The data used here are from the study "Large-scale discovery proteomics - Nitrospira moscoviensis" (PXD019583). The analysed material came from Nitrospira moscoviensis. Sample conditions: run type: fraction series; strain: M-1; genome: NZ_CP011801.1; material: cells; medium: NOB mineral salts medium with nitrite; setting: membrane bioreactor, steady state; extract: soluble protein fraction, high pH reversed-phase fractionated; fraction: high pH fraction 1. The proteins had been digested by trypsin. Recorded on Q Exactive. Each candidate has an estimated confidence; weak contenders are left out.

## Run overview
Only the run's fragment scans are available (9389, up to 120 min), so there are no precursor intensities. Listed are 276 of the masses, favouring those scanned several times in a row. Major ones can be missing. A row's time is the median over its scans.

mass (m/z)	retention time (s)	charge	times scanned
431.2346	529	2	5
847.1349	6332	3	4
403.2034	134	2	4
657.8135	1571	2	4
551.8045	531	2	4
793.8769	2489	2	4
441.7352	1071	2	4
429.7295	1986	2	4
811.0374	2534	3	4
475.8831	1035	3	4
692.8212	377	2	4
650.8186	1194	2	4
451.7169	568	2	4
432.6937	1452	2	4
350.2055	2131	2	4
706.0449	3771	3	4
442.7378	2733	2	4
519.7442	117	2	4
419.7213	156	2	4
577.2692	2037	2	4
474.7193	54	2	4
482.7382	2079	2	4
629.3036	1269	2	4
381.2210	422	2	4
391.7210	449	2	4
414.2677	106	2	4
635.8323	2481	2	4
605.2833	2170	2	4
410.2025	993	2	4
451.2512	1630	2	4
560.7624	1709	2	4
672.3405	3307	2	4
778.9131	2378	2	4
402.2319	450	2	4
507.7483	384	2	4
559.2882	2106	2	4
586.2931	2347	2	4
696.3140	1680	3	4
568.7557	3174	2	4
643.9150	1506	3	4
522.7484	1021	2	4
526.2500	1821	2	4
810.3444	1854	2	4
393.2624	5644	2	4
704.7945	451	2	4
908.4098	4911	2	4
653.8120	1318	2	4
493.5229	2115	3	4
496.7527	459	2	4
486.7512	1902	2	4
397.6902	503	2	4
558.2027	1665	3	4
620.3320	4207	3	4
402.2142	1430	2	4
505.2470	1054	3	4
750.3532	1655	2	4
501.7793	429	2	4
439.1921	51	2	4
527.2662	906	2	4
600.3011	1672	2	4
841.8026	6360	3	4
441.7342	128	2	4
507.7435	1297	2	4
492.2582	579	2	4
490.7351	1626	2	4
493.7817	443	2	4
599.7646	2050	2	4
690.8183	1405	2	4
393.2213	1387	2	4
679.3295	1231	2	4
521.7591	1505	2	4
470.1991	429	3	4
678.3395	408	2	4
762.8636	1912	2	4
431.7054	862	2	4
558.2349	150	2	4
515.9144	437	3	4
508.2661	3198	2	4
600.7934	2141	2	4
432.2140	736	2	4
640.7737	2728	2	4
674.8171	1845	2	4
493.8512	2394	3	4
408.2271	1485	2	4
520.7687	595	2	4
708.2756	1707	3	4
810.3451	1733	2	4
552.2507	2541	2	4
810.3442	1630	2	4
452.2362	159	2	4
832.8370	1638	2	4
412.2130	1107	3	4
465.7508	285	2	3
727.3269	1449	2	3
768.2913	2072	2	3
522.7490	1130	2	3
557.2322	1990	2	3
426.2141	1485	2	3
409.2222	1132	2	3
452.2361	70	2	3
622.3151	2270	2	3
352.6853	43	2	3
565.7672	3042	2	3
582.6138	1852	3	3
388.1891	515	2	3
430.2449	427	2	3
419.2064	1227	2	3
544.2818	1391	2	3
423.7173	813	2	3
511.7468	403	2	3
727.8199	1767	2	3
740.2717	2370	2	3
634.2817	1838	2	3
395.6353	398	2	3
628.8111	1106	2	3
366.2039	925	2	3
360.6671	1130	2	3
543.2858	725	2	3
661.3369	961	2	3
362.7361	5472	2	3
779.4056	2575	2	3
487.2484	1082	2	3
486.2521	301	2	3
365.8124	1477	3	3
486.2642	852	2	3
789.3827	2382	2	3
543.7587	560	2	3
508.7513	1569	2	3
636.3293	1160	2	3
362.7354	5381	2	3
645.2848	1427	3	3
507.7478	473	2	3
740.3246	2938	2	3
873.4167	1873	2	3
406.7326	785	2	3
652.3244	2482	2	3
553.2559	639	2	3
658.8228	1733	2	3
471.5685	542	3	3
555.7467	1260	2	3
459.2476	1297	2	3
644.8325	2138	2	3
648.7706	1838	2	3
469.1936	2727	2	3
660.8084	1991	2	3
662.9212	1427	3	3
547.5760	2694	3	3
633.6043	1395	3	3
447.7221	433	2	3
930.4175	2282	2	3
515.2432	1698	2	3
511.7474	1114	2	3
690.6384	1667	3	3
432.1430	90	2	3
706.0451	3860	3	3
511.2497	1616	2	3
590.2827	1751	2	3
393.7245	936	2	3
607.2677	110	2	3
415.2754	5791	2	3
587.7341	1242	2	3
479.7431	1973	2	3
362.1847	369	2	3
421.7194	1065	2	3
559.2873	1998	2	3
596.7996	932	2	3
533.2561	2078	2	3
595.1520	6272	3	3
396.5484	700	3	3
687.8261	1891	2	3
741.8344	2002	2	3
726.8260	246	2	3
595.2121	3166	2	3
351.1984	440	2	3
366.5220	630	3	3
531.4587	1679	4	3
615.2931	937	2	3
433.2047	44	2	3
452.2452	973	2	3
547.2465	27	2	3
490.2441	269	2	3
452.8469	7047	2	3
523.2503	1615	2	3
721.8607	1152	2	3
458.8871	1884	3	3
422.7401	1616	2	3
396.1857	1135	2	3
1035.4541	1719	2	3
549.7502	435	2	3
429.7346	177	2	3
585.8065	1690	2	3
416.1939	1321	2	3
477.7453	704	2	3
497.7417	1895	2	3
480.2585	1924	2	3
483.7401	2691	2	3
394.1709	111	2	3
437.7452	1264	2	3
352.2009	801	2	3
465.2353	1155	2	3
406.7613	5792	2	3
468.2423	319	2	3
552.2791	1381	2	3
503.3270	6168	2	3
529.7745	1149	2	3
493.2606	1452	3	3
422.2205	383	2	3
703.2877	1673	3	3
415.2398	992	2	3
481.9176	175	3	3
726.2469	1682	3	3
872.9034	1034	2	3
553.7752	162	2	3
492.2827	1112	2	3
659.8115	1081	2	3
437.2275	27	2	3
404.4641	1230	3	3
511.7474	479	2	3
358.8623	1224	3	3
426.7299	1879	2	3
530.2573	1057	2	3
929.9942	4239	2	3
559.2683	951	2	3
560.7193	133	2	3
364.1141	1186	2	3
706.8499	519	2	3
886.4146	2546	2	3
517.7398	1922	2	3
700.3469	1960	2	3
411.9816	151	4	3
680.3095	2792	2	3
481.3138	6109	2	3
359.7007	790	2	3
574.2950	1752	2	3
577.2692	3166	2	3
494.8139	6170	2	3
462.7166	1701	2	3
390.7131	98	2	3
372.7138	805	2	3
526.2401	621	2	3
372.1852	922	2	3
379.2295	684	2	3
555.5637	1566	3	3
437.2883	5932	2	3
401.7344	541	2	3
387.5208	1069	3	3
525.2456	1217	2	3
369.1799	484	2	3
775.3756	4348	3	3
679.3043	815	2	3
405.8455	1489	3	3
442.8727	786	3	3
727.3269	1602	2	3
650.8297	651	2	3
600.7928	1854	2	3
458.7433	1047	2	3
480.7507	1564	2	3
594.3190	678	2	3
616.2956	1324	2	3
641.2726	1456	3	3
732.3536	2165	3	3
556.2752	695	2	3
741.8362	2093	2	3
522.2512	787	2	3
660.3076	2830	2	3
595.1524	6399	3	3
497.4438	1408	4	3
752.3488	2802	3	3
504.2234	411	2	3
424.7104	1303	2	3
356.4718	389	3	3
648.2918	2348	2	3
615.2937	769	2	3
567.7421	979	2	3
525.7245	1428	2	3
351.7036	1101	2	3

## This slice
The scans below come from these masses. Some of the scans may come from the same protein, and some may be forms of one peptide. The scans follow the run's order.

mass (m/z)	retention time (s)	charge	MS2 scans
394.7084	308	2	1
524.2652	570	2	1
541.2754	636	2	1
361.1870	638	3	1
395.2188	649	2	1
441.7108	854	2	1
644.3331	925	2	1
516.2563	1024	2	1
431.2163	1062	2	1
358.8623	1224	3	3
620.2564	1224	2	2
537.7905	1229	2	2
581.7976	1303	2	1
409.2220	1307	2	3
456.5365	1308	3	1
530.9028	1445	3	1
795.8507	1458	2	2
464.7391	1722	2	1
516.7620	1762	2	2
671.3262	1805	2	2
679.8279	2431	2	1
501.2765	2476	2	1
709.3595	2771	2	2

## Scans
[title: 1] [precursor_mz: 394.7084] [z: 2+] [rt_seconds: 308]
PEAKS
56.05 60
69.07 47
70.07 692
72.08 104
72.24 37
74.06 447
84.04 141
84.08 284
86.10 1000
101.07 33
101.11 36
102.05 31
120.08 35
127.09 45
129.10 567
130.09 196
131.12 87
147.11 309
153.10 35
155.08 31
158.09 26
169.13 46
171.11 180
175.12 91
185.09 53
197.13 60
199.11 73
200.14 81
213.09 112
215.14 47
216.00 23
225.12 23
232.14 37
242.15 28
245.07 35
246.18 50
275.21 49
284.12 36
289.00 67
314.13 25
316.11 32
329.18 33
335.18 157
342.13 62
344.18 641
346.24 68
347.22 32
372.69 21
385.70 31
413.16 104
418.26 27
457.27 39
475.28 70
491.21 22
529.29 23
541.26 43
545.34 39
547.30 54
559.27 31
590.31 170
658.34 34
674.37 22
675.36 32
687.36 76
Top hit: TPDEAKK
How sure: 0.99
Protein: Cyanate hydratase (cynS, A0A0K2GAS4)
Fragment annotation: 70.07 P immonium; 74.06 a1; 84.04 E-H2O immonium; 84.08 K-NH3 immonium; 101.11 K immonium; 102.05 E immonium; 129.10 y1-H2O; 130.09 y1-NH3; 147.11 y1; 171.11 a2; 185.09 internal-PD-CO; 199.11 b2; 200.14 internal-AK; 213.09 internal-PD; 245.07 internal-DE; 275.21 y2; 314.13 b3; 316.11 internal-DEA; 329.18 internal-EAK; 335.18 y6-H2O++; 342.13 internal-PDE; 344.18 y6++; 346.24 y3; 385.70 p-H2O++; 413.16 internal-PDEA; 457.27 y4-H2O; 475.28 y4; 541.26 internal-PDEAK; 590.31 y5; 687.36 y6

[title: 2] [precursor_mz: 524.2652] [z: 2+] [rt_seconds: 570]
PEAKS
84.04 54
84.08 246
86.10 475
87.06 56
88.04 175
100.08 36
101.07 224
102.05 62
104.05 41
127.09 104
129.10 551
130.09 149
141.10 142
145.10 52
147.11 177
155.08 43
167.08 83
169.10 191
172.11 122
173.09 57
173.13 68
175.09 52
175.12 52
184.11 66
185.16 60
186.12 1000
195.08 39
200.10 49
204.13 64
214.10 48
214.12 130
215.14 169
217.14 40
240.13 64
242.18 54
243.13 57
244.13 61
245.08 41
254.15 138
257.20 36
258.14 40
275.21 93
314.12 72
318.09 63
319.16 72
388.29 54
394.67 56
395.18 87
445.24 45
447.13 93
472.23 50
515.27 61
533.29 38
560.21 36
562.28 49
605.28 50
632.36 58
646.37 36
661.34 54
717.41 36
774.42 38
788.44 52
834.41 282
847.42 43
Top hit: NVSDDELKK
How sure: 0.99
Protein: Chaperone protein DnaJ (dnaJ, A0A0K2GD60)
Fragment annotation: 84.04 E-H2O immonium; 84.08 K-NH3 immonium; 86.10 L/I immonium; 87.06 a1; 88.04 D immonium; 102.05 E immonium; 129.10 y1-H2O; 130.09 y1-NH3; 147.11 y1; 186.12 a2; 214.12 b2; 257.20 y2-H2O; 275.21 y2; 318.09 internal-SDD; 388.29 y3; 447.13 internal-SDDE; 515.27 p-H2O++; 632.36 y5; 834.41 y7

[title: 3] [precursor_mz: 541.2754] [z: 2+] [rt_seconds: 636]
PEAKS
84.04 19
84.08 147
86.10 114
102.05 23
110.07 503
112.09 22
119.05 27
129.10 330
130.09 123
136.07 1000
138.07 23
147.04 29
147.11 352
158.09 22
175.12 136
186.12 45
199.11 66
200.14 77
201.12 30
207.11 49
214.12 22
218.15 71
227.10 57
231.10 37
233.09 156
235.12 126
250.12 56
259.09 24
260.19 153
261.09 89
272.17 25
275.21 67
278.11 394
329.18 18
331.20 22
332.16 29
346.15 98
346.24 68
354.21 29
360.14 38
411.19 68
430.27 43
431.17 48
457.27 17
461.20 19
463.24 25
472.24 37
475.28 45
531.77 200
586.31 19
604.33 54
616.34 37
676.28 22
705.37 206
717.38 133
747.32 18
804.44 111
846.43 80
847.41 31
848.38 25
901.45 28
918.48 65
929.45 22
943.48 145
Top hit: YNVTEEAKK
How sure: 0.99
Protein: Uncharacterized protein (NITMOv2_3986, A0A0K2GHD6)
Fragment annotation: 84.04 E-H2O immonium; 84.08 K-NH3 immonium; 102.05 E immonium; 129.10 y1-H2O; 130.09 y1-NH3; 136.07 Y immonium; 147.11 y1; 186.12 internal-NV-CO; 200.14 internal-AK; 201.12 internal-VT; 214.12 internal-NV; 231.10 internal-TE; 250.12 a2; 259.09 internal-EE; 261.09 b2-NH3; 275.21 y2; 278.11 b2; 329.18 internal-EAK; 346.24 y3; 360.14 internal-TEE; 431.17 internal-TEEA; 457.27 y4-H2O; 461.20 b4-NH3; 475.28 y4; 586.31 y5-H2O; 604.33 y5; 705.37 y6; 804.44 y7; 901.45 y8-NH3; 918.48 y8

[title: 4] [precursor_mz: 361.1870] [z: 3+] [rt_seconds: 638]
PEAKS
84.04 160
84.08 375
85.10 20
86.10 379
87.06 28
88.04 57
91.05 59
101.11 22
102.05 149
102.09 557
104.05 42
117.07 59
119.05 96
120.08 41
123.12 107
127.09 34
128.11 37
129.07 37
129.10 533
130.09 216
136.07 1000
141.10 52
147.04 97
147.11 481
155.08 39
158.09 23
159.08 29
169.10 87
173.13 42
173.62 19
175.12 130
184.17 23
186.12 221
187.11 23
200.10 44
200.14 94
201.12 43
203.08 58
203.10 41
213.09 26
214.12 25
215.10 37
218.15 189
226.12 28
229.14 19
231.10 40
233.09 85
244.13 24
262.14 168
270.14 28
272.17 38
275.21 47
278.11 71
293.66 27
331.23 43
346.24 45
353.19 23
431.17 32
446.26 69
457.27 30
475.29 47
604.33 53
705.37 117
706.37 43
The same neutral mass as scan 3, at another charge and at about the same time. Shared peaks include scan 3's b2, y1, y2, y3, y4, y5 and y6.
Top hit: YNVTEEAKK
How sure: 0.99
Protein: Uncharacterized protein (NITMOv2_3986, A0A0K2GHD6)
Fragment annotation: 84.04 E-H2O immonium; 84.08 K-NH3 immonium; 87.06 N immonium; 101.11 K immonium; 102.05 E immonium; 129.10 y1-H2O; 130.09 y1-NH3; 136.07 Y immonium; 147.11 y1; 173.62 y3++; 229.14 y4-H2O++; 275.21 y2; 278.11 b2; 293.66 y5-H2O++; 346.24 y3; 353.19 y6++; 431.17 internal-TEEA; 457.27 y4-H2O; 475.29 y4; 604.33 y5; 705.37 y6

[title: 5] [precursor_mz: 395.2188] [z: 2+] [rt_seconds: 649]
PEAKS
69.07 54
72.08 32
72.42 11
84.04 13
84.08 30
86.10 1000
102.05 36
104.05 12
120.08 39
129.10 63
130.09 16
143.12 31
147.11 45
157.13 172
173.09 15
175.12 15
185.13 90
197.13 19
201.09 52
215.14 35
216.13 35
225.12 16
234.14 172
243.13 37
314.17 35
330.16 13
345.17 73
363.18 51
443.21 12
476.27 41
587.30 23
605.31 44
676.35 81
Top hit: IAEIESK
How sure: 0.99
Protein: Transcription elongation factor GreA (greA, A0A0K2GFI0)
Fragment annotation: 84.04 E-H2O immonium; 84.08 K-NH3 immonium; 86.10 L/I immonium; 102.05 E immonium; 129.10 y1-H2O; 130.09 y1-NH3; 147.11 y1; 157.13 a2; 173.09 internal-AE-CO; 185.13 b2; 201.09 internal-AE; 215.14 internal-EI-CO; 216.13 y2-H2O; 225.12 internal-EI-H2O; 234.14 y2; 243.13 internal-EI; 314.17 b3; 330.16 y6-NH3++; 345.17 y3-H2O; 363.18 y3; 443.21 internal-AEIE; 476.27 y4; 587.30 y5-H2O; 605.31 y5; 676.35 y6

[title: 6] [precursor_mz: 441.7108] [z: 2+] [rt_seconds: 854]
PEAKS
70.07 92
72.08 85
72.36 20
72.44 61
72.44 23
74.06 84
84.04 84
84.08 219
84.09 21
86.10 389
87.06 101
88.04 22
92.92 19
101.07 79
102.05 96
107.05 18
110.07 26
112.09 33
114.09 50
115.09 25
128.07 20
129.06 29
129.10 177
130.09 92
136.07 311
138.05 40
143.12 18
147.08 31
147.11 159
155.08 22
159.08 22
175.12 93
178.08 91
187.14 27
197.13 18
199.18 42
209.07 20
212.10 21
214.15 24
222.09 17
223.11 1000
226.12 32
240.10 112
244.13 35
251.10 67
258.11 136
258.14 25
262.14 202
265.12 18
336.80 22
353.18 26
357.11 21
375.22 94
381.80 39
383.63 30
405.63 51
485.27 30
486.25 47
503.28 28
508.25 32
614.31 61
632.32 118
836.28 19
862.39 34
Top hit: SYEQIDK
How sure: 0.99
Protein: Nif-specific regulatory protein NifA (nifA, A0A0K2GIZ6)
Fragment annotation: 84.04 E-H2O immonium; 84.08 K-NH3 immonium; 86.10 L/I immonium; 88.04 D immonium; 101.07 Q immonium; 102.05 E immonium; 129.10 y1-H2O; 130.09 y1-NH3; 136.07 Y immonium; 147.11 y1; 223.11 a2; 240.10 internal-EQ-H2O; 244.13 y2-H2O; 251.10 b2; 258.11 internal-EQ; 262.14 y2; 375.22 y3; 485.27 y4-H2O; 486.25 y4-NH3; 503.28 y4; 614.31 y5-H2O; 632.32 y5

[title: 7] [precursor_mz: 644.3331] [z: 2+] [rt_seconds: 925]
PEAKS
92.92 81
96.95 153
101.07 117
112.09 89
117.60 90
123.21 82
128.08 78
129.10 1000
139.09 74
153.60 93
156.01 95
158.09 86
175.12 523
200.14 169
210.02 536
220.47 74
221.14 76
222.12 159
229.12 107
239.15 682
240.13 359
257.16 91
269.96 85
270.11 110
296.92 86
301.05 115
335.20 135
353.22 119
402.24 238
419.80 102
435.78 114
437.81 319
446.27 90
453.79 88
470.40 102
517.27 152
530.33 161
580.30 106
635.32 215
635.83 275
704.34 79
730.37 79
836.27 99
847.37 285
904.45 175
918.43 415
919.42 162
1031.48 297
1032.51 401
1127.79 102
Top hit: QKLASQDDLNR
How sure: 0.99
Protein: Putative Cell division protein ZapB (NITMOv2_4173, A0A0K2GHV9)
Fragment annotation: 101.07 a1; 112.09 R-NH3 immonium; 158.09 y1-NH3; 175.12 y1; 239.15 b2-H2O; 240.13 b2-NH3; 257.16 b2; 353.22 b3-NH3; 402.24 y3; 517.27 y4; 580.30 y10++; 635.32 p-H2O++; 635.83 p-NH3++; 847.37 y7; 918.43 y8

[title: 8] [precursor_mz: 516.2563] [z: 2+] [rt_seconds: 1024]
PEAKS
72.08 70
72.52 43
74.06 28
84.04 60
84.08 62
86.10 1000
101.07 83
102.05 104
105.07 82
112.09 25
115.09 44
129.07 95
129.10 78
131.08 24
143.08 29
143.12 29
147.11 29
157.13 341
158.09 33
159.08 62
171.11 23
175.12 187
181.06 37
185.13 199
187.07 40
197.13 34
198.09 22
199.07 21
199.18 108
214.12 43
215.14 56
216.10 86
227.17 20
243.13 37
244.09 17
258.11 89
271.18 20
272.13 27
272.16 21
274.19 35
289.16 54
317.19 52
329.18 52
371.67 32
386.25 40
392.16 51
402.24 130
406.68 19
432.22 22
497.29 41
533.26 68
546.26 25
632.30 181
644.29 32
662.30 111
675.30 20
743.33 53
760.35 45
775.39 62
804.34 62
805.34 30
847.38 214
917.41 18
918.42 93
Relative to scan 7, the neutral mass is about 256.15 Da lighter. Shared peaks include that scan's y1, y3, y7 and y8.
Top hit: LASQDDLNR
How sure: 0.99
Protein: Putative Cell division protein ZapB (NITMOv2_4173, A0A0K2GHV9)
Fragment annotation: 84.04 Q-NH3 immonium; 86.10 L/I immonium; 101.07 Q immonium; 112.09 R-NH3 immonium; 131.08 internal-AS-CO; 157.13 a2; 158.09 y1-NH3; 159.08 internal-AS; 175.12 y1; 185.13 b2; 198.09 internal-SQ-H2O; 216.10 internal-SQ; 244.09 internal-QD; 272.13 y2-NH3; 272.16 b3; 289.16 y2; 371.67 y6-H2O++; 402.24 y3; 632.30 y5; 743.33 y6-NH3; 760.35 y6; 847.38 y7; 918.42 y8
Further peaks fit a co-eluting peptide: AGELETDAAR/2 at m/z 516.75, with 129.07 b2; 258.11 b3; 317.19 y3; 432.22 y4; 533.26 y5; 662.30 y6; 775.39 y7

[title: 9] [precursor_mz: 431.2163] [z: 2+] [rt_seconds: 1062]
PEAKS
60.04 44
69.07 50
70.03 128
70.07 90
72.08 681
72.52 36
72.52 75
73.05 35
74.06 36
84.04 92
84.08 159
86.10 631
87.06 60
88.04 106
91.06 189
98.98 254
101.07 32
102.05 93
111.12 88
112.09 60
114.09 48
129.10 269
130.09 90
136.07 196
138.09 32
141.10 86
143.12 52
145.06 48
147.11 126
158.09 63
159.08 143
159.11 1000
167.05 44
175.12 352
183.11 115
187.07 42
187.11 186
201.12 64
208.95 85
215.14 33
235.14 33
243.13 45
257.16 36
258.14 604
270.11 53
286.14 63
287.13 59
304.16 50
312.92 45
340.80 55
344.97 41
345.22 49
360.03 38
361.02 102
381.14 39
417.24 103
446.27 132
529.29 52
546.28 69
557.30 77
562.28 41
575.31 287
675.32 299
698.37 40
Top hit: SVEELER
How sure: 0.85
Close rivals: SLDELER (prob. 0.10)
Protein: Probable replication restart protein PriA (priA, A0A0K2G6Q3)
Fragment annotation (top candidate): 60.04 a1; 72.08 V immonium; 84.04 E-H2O immonium; 86.10 L/I immonium; 102.05 E immonium; 112.09 R-NH3 immonium; 158.09 y1-NH3; 159.11 a2; 175.12 y1; 187.11 b2; 215.14 internal-EL-CO; 243.13 internal-EL; 287.13 y2-NH3; 304.16 y2; 417.24 y3; 546.28 y4; 675.32 y5

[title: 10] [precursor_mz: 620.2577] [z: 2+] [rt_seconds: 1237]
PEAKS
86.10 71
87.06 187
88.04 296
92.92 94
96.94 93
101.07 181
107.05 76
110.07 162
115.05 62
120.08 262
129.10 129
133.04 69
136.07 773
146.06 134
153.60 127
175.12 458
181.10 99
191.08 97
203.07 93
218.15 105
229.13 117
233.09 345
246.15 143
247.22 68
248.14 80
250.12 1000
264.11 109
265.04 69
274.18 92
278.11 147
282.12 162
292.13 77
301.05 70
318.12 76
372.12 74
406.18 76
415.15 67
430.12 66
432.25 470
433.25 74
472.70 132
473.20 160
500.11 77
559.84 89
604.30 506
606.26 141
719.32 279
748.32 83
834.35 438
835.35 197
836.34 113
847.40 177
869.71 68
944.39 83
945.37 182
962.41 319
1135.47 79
Top hit: NYQDDGDSVAR
How sure: 0.90
Protein: succinate dehydrogenase (sdhA, A0A0K2GJI6)
Fragment annotation: 87.06 a1; 88.04 D immonium; 101.07 Q immonium; 136.07 Y immonium; 175.12 y1; 203.07 internal-DS; 229.13 y2-NH3; 246.15 y2; 250.12 a2; 278.11 b2; 292.13 internal-YQ; 406.18 b3; 432.25 y4; 472.70 y9-H2O++; 473.20 y9-NH3++; 604.30 y6; 719.32 y7; 834.35 y8; 944.39 y9-H2O; 945.37 y9-NH3; 962.41 y9

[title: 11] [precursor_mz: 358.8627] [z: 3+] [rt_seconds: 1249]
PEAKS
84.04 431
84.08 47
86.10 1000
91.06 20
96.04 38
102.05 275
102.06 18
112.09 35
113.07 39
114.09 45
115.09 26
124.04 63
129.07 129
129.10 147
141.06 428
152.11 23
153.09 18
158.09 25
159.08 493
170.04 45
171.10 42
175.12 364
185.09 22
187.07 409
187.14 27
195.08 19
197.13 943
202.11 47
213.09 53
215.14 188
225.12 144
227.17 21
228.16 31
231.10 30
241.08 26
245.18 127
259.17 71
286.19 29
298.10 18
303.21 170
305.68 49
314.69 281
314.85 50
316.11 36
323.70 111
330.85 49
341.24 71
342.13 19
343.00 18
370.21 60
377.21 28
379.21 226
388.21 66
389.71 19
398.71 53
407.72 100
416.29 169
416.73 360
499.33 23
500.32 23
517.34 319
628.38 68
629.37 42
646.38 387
Top hit: ELGEETLKR
How sure: 0.99
Protein: Glutamate synthase [NADPH] large chain (gltB, A0A0K2GHL8)
Fragment annotation: 84.04 E-H2O immonium; 84.08 K-NH3 immonium; 86.10 L/I immonium; 102.05 a1; 112.09 R-NH3 immonium; 158.09 y1-NH3; 159.08 internal-GE-CO; 175.12 y1; 187.07 internal-GE; 213.09 internal-ET-H2O; 215.14 a2; 225.12 b2-H2O; 231.10 internal-ET; 259.17 y4++; 286.19 y2-NH3; 298.10 internal-GEE-H2O; 303.21 y2; 314.69 y5-H2O++; 316.11 internal-GEE; 323.70 y5++; 379.21 y6-H2O++; 388.21 y6++; 407.72 y7-H2O++; 416.29 y3; 416.73 y7++; 499.33 y4-H2O; 500.32 y4-NH3; 517.34 y4; 628.38 y5-H2O; 646.38 y5

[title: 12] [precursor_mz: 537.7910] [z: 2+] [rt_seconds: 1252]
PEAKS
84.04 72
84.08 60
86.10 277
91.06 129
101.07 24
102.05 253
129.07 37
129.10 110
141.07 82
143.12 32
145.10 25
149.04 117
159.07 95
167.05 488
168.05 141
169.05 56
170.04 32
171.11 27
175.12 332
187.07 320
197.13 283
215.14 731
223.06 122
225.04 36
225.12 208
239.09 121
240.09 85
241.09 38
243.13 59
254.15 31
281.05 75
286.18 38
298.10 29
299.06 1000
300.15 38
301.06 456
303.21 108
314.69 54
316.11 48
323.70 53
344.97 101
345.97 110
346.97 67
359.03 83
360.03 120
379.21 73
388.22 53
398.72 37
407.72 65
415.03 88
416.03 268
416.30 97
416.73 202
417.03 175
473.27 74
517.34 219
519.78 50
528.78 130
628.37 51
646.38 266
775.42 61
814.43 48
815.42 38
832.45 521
Same neutral mass as scan 11, at another charge and at about the same time. The peaks in common include that scan's y1, y2, y3, y4, y5, y5++, y6++ and y7++.
Top hit: ELGEETLKR
How sure: 0.99
Protein: Glutamate synthase [NADPH] large chain (gltB, A0A0K2GHL8)
Fragment annotation: 84.04 E-H2O immonium; 84.08 K-NH3 immonium; 86.10 L/I immonium; 102.05 a1; 143.12 internal-LG-CO; 159.07 internal-GE-CO; 171.11 internal-LG; 175.12 y1; 187.07 internal-GE; 215.14 a2; 225.12 b2-H2O; 243.13 b2; 286.18 y2-NH3; 298.10 internal-GEE-H2O; 300.15 b3; 303.21 y2; 314.69 y5-H2O++; 316.11 internal-GEE; 323.70 y5++; 379.21 y6-H2O++; 388.22 y6++; 407.72 y7-H2O++; 416.30 y3; 416.73 y7++; 473.27 y8++; 517.34 y4; 528.78 p-H2O++; 628.37 y5-H2O; 646.38 y5; 775.42 y6; 814.43 y7-H2O; 815.42 y7-NH3; 832.45 y7

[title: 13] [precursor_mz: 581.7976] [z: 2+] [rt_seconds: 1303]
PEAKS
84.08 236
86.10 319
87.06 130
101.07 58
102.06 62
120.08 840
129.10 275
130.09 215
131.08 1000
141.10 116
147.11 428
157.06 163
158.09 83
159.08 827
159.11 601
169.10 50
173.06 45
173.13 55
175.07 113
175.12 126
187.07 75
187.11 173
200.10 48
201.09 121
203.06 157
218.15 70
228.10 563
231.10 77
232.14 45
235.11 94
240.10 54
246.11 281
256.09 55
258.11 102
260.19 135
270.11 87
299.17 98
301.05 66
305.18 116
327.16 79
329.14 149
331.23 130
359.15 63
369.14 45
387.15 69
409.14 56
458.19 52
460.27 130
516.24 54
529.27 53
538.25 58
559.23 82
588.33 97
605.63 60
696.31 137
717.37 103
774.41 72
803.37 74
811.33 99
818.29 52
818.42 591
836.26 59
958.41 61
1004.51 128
Top hit: SASVTEQEALK
How sure: 0.99
Protein: Membrane-bound serine protease (NITMOv2_0376, A0A0K2G882)
Fragment annotation: 84.08 K-NH3 immonium; 86.10 L/I immonium; 101.07 Q immonium; 102.06 E immonium; 129.10 y1-H2O; 130.09 y1-NH3; 131.08 a2; 147.11 y1; 159.08 b2; 159.11 internal-SV-CO; 169.10 internal-SV-H2O; 187.11 internal-SV; 201.09 internal-EA; 228.10 b3-H2O; 231.10 internal-TE; 240.10 internal-EQ-H2O; 246.11 b3; 258.11 internal-EQ; 260.19 y2; 327.16 b4-H2O; 329.14 internal-QEA; 331.23 y3; 359.15 internal-TEQ; 387.15 internal-EQE; 458.19 internal-EQEA; 460.27 y4; 529.27 y10-H2O++; 588.33 y5; 717.37 y6; 818.42 y7; 1004.51 y9

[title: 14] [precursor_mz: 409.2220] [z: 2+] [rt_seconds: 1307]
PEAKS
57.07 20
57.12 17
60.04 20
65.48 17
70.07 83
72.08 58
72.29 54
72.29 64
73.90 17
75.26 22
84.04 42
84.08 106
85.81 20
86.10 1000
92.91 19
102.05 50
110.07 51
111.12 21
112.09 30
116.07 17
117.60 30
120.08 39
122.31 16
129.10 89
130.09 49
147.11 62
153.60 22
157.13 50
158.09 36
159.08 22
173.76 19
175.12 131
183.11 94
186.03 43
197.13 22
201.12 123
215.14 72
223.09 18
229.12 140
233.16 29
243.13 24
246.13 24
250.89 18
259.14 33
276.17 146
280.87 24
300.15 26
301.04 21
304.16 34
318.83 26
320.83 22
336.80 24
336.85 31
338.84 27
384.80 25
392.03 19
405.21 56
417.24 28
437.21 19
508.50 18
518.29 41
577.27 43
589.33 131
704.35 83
Top hit: LDALETR
How sure: 0.99
Protein: Putative Cell division protein ZapB (NITMOv2_4173, A0A0K2GHV9)
Fragment annotation: 84.04 E-H2O immonium; 86.10 L/I immonium; 102.05 E immonium; 112.09 R-NH3 immonium; 158.09 y1-NH3; 175.12 y1; 201.12 a2; 215.14 internal-LE-CO; 229.12 b2; 243.13 internal-LE; 259.14 y2-NH3; 276.17 y2; 300.15 b3; 405.21 y3; 518.29 y4; 589.33 y5; 704.35 y6

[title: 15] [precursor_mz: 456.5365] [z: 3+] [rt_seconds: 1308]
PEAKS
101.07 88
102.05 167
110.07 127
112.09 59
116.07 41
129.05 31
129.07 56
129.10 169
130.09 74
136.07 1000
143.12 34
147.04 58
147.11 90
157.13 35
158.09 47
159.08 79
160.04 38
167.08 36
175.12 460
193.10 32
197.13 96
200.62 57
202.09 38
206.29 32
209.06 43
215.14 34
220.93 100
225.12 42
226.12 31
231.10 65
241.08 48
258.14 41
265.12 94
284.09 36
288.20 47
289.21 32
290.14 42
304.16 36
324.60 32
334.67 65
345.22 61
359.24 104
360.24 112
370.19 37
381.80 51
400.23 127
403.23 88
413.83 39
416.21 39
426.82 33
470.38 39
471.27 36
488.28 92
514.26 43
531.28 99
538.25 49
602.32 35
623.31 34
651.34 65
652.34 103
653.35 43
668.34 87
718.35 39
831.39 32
Top hit: YEGDAYHQVER isolated at M+1
How sure: 0.99
Protein: Glycoside hydrolase 15-related protein (NITMOv2_4215, A0A0K2GIA9)
Fragment annotation: 101.07 Q immonium; 102.05 E immonium; 110.07 H immonium; 112.09 R-NH3 immonium; 136.07 Y immonium; 158.09 y1-NH3; 175.12 y1; 265.12 a2; 304.16 y2; 334.67 y5++; 403.23 y3; 416.21 y6++; 514.26 y4-NH3; 531.28 y4; 668.34 y5

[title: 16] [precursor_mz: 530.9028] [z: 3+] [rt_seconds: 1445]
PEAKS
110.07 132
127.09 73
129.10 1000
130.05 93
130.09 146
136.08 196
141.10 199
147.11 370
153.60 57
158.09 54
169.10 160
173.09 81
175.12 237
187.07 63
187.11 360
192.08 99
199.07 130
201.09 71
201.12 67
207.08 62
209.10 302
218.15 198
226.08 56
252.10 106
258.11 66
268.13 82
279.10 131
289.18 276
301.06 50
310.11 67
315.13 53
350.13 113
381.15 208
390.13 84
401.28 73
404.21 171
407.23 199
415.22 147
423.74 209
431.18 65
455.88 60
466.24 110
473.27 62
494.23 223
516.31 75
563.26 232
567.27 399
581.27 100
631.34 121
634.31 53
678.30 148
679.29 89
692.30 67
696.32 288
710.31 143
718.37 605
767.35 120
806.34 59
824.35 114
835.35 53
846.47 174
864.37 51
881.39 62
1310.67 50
Top hit: AHGDLSENAEYDAAK
How sure: 0.99
Protein: Transcription elongation factor GreA (greA, A0A0K2GFI0)
Fragment annotation: 110.07 H immonium; 129.10 y1-H2O; 130.09 y1-NH3; 136.08 Y immonium; 147.11 y1; 173.09 internal-AE-CO; 187.07 internal-DA; 201.09 internal-AE; 201.12 y2-NH3; 209.10 b2; 218.15 y2; 258.11 internal-DAA; 279.10 internal-YD; 289.18 y3; 310.11 internal-HGD; 315.13 internal-ENA; 350.13 internal-YDA; 381.15 b4; 404.21 y4; 466.24 a5; 494.23 b5; 563.26 b6-H2O; 567.27 y5; 581.27 b6; 678.30 y6-H2O; 679.29 y6-NH3; 692.30 b7-H2O; 696.32 y6; 710.31 b7; 767.35 y7; 806.34 b8-H2O; 824.35 b8; 864.37 y8-NH3; 881.39 y8

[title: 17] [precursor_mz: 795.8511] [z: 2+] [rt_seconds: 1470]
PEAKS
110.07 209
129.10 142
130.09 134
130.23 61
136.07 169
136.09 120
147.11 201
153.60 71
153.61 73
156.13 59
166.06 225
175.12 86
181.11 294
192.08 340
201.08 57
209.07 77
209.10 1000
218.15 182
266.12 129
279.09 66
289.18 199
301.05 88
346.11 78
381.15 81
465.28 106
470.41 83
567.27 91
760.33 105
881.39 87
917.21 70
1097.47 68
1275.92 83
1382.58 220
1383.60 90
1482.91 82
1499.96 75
Same neutral mass as scan 16, in a different charge state and at about the same time. Shared peaks include that scan's b2, b4, y1, y2, y3, y5 and y8.
Top hit: AHGDLSENAEYDAAK
How sure: 0.99
Protein: Transcription elongation factor GreA (greA, A0A0K2GFI0)
Fragment annotation: 110.07 H immonium; 129.10 y1-H2O; 130.09 y1-NH3; 136.07 Y immonium; 147.11 y1; 181.11 a2; 201.08 internal-AE; 209.10 b2; 218.15 y2; 266.12 b3; 279.09 internal-YD; 289.18 y3; 381.15 b4; 567.27 y5; 760.33 y14++; 881.39 y8; 1097.47 y10; 1382.58 y13

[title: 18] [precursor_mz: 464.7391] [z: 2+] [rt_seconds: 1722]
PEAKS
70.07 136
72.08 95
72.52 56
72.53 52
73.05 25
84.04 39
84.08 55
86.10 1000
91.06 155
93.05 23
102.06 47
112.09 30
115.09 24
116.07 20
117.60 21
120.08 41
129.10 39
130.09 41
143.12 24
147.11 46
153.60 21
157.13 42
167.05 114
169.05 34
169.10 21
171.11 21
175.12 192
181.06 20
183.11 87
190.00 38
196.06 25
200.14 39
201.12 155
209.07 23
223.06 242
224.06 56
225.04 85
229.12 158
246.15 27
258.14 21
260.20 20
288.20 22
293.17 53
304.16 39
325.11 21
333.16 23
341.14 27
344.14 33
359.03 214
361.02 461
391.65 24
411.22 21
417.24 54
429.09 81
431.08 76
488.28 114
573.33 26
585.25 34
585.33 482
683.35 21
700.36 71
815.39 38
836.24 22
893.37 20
Top hit: LDDPALER
How sure: 0.99
Protein: D-lactate dehydrogenase (cytochrome) (NITMOv2_1866, A0A0K2GBE0)
Fragment annotation: 70.07 P immonium; 84.04 E-H2O immonium; 86.10 L/I immonium; 102.06 E immonium; 112.09 R-NH3 immonium; 169.10 internal-PA; 175.12 y1; 201.12 a2; 229.12 b2; 293.17 y5++; 304.16 y2; 344.14 b3; 411.22 internal-PALE; 417.24 y3; 488.28 y4; 585.33 y5; 700.36 y6

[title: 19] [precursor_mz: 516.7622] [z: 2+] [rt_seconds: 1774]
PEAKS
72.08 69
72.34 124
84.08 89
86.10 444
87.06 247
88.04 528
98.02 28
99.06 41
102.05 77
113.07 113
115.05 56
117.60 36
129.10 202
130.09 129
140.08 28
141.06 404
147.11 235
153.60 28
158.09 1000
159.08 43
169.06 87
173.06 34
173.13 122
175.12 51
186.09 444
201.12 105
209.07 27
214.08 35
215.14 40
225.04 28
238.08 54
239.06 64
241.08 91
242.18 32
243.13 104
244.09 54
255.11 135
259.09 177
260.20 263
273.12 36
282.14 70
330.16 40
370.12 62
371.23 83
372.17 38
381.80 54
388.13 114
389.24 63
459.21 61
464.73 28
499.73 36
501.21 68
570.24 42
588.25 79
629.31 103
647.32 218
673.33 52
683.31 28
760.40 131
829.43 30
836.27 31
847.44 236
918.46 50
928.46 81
Top hit: NASLEEEIK
How sure: 0.99
Protein: Putative Cell division protein ZapB (NITMOv2_4173, A0A0K2GHV9)
Fragment annotation: 84.08 K-NH3 immonium; 86.10 L/I immonium; 87.06 a1; 102.05 E immonium; 129.10 y1-H2O; 130.09 y1-NH3; 141.06 internal-AS-H2O; 147.11 y1; 158.09 a2; 159.08 internal-AS; 169.06 b2-NH3; 173.13 internal-SL-CO; 186.09 b2; 201.12 internal-SL; 215.14 internal-LE-CO; 241.08 internal-EE-H2O; 242.18 y2-H2O; 243.13 internal-LE; 255.11 b3-H2O; 259.09 internal-EE; 260.20 y2; 273.12 b3; 330.16 internal-SLE; 370.12 internal-EEE-H2O; 371.23 y3-H2O; 372.17 internal-LEE; 388.13 internal-EEE; 389.24 y3; 459.21 internal-SLEE; 501.21 internal-LEEE; 629.31 y5-H2O; 647.32 y5; 760.40 y6; 829.43 y7-H2O; 847.44 y7

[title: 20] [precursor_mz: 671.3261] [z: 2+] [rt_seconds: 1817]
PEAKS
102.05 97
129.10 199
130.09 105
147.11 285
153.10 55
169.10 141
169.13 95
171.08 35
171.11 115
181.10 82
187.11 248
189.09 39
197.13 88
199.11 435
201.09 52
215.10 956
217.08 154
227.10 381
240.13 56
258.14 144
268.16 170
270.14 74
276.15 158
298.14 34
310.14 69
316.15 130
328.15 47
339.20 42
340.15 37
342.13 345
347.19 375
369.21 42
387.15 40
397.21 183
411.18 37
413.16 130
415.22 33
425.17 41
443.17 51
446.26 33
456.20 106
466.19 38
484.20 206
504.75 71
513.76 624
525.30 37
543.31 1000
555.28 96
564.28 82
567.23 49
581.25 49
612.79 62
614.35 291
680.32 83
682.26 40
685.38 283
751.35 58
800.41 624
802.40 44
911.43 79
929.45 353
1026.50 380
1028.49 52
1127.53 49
Top hit: VDTPEDAAPVAEK
How sure: 0.99
Protein: 3-deoxy-manno-octulosonate cytidylyltransferase (kdsB, A0A0K2GFS3)
Fragment annotation: 102.05 E immonium; 129.10 y1-H2O; 130.09 y1-NH3; 147.11 y1; 169.10 internal-AP; 169.13 internal-PV-CO; 171.11 internal-VA; 181.10 internal-TP-H2O; 187.11 a2; 189.09 internal-DT-CO; 197.13 internal-PV; 199.11 internal-TP; 201.09 internal-AE; 215.10 b2; 217.08 internal-DT; 227.10 internal-PE; 240.13 internal-AAP; 258.14 y2-H2O; 268.16 internal-APV; 276.15 y2; 298.14 b3-H2O; 310.14 internal-TPE-H2O; 316.15 b3; 328.15 internal-TPE; 339.20 internal-AAPV; 342.13 internal-PED; 347.19 y3; 387.15 internal-EDAA; 397.21 internal-PVAE; 413.16 internal-PEDA; 443.17 internal-DTPE; 446.26 y4; 484.20 internal-PEDAA; 504.75 y10-H2O++; 513.76 y10++; 525.30 y5-H2O; 543.31 y5; 555.28 y11-H2O++; 564.28 y11++; 581.25 internal-PEDAAP; 612.79 y12-H2O++; 614.35 y6; 685.38 y7; 800.41 y8; 911.43 y9-H2O; 929.45 y9; 1026.50 y10

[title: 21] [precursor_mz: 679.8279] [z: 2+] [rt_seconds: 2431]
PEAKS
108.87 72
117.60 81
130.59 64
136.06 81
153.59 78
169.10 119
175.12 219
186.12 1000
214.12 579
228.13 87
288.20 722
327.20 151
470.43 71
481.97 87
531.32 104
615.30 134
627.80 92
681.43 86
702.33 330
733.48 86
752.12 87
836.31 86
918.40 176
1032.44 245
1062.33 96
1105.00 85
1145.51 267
Top hit: NVLNSESPDDIR
How sure: 0.99
Protein: Uncharacterized protein (NITMOv2_0369, A0A0K2G791)
Fragment annotation: 175.12 y1; 186.12 a2; 214.12 b2; 228.13 internal-LN; 288.20 y2; 327.20 b3; 615.30 y5; 702.33 y6; 918.40 y8; 1032.44 y9; 1145.51 y10

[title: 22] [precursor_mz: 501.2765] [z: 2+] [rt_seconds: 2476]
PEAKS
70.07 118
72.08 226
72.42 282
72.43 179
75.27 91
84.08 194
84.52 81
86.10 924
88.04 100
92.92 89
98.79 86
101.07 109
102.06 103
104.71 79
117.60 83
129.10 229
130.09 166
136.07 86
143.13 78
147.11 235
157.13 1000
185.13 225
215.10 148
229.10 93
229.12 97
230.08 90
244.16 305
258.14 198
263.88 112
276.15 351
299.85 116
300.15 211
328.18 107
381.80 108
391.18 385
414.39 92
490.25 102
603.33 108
Top hit: ALDVLVN[Deamidated]EK
How sure: 0.99
Protein: Uncharacterized protein (NITMOv2_0369, A0A0K2G791)
Fragment annotation: 72.08 V immonium; 84.08 K-NH3 immonium; 86.10 L/I immonium; 88.04 D immonium; 102.06 E immonium; 129.10 y1-H2O; 130.09 y1-NH3; 147.11 y1; 157.13 a2; 185.13 b2; 215.10 internal-DV; 229.12 internal-LD; 258.14 y2-H2O; 276.15 y2; 300.15 b3; 328.18 internal-LDV; 391.18 y3; 490.25 y4; 603.33 y5

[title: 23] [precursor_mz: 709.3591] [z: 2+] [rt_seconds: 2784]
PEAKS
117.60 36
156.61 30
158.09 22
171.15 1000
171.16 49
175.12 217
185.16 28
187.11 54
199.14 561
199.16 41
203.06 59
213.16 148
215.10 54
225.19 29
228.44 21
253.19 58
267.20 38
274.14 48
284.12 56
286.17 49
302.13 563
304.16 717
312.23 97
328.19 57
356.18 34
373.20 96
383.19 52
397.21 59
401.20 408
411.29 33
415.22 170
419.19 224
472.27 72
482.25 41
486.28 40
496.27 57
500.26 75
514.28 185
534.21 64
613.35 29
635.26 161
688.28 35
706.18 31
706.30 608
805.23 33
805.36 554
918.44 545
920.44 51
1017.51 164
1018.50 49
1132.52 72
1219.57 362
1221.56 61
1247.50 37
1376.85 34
Top hit: VVSDVLVATDDER
How sure: 0.99
Protein: 3-deoxy-manno-octulosonate cytidylyltransferase (kdsB, A0A0K2GFS3)
Fragment annotation: 158.09 y1-NH3; 171.15 a2; 175.12 y1; 185.16 internal-VL-CO; 187.11 internal-VS; 199.14 b2; 203.06 internal-SD; 213.16 internal-VL; 215.10 internal-DV; 284.12 internal-VSD-H2O; 286.17 b3; 302.13 internal-VSD; 304.16 y2; 312.23 internal-VLV; 328.19 internal-DVL; 373.20 a4; 383.19 b4-H2O; 401.20 b4; 415.22 internal-SDVL; 419.19 y3; 472.27 a5; 482.25 b5-H2O; 500.26 b5; 534.21 y4; 613.35 b6; 635.26 y5; 688.28 y6-H2O; 706.30 y6; 805.36 y7; 918.44 y8; 1017.51 y9; 1219.57 y11

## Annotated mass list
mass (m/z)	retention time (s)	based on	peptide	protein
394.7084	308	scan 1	TPDEAKK	cynS
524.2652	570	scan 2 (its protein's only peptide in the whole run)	NVSDDELKK	dnaJ (rests on one peptide)
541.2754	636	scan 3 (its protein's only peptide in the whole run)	YNVTEEAKK	Uncharacterized protein (A0A0K2GHD6) (rests on one peptide)
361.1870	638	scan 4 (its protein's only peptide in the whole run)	YNVTEEAKK	Uncharacterized protein (A0A0K2GHD6) (rests on one peptide)
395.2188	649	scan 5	IAEIESK	greA
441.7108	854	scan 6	SYEQIDK	nifA
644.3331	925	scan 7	QKLASQDDLNR	Putative Cell division protein ZapB (A0A0K2GHV9)
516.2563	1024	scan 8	LASQDDLNR	Putative Cell division protein ZapB (A0A0K2GHV9)
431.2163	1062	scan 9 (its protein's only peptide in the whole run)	SVEELER	priA (rests on one peptide)
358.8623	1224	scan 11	ELGEETLKR	gltB
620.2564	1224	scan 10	NYQDDGDSVAR	sdhA
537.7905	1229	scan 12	ELGEETLKR	gltB
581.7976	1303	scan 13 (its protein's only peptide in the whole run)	SASVTEQEALK	Membrane-bound serine protease (A0A0K2G882) (rests on one peptide)
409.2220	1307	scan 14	LDALETR	Putative Cell division protein ZapB (A0A0K2GHV9)
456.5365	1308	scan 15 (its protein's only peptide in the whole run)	YEGDAYHQVER isolated at M+1	Glycoside hydrolase 15-related protein (A0A0K2GIA9) (rests on one peptide)
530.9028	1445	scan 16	AHGDLSENAEYDAAK	greA
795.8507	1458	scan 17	AHGDLSENAEYDAAK	greA
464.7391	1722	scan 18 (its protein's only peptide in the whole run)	LDDPALER	D-lactate dehydrogenase (cytochrome) (A0A0K2GBE0) (rests on one peptide)
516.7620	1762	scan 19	NASLEEEIK	Putative Cell division protein ZapB (A0A0K2GHV9)
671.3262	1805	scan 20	VDTPEDAAPVAEK	kdsB
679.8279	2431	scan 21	NVLNSESPDDIR	Uncharacterized protein (A0A0K2G791)
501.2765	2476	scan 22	ALDVLVN[Deamidated]EK	Uncharacterized protein (A0A0K2G791)
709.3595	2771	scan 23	VVSDVLVATDDER	kdsB

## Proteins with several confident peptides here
- Scans 5, 16 and 17: 2 peptides of Transcription elongation factor GreA (greA, A0A0K2GFI0). These scans cover residues 37-51 and 61-67 of its 158 residues.
- Scans 7, 8, 14 and 19: 4 peptides of Putative Cell division protein ZapB (NITMOv2_4173, A0A0K2GHV9). These scans cover residues 6-12, 27-35 and 39-49 of its 84 residues.
- Scans 20 and 23: 2 peptides of 3-deoxy-manno-octulosonate cytidylyltransferase (kdsB, A0A0K2GFS3). These scans cover residues 47-59 and 234-246 of its 266 residues.
- Scans 21 and 22: 2 peptides of Uncharacterized protein (NITMOv2_0369, A0A0K2G791). These scans cover residues 60-68 and 122-133 of its 175 residues.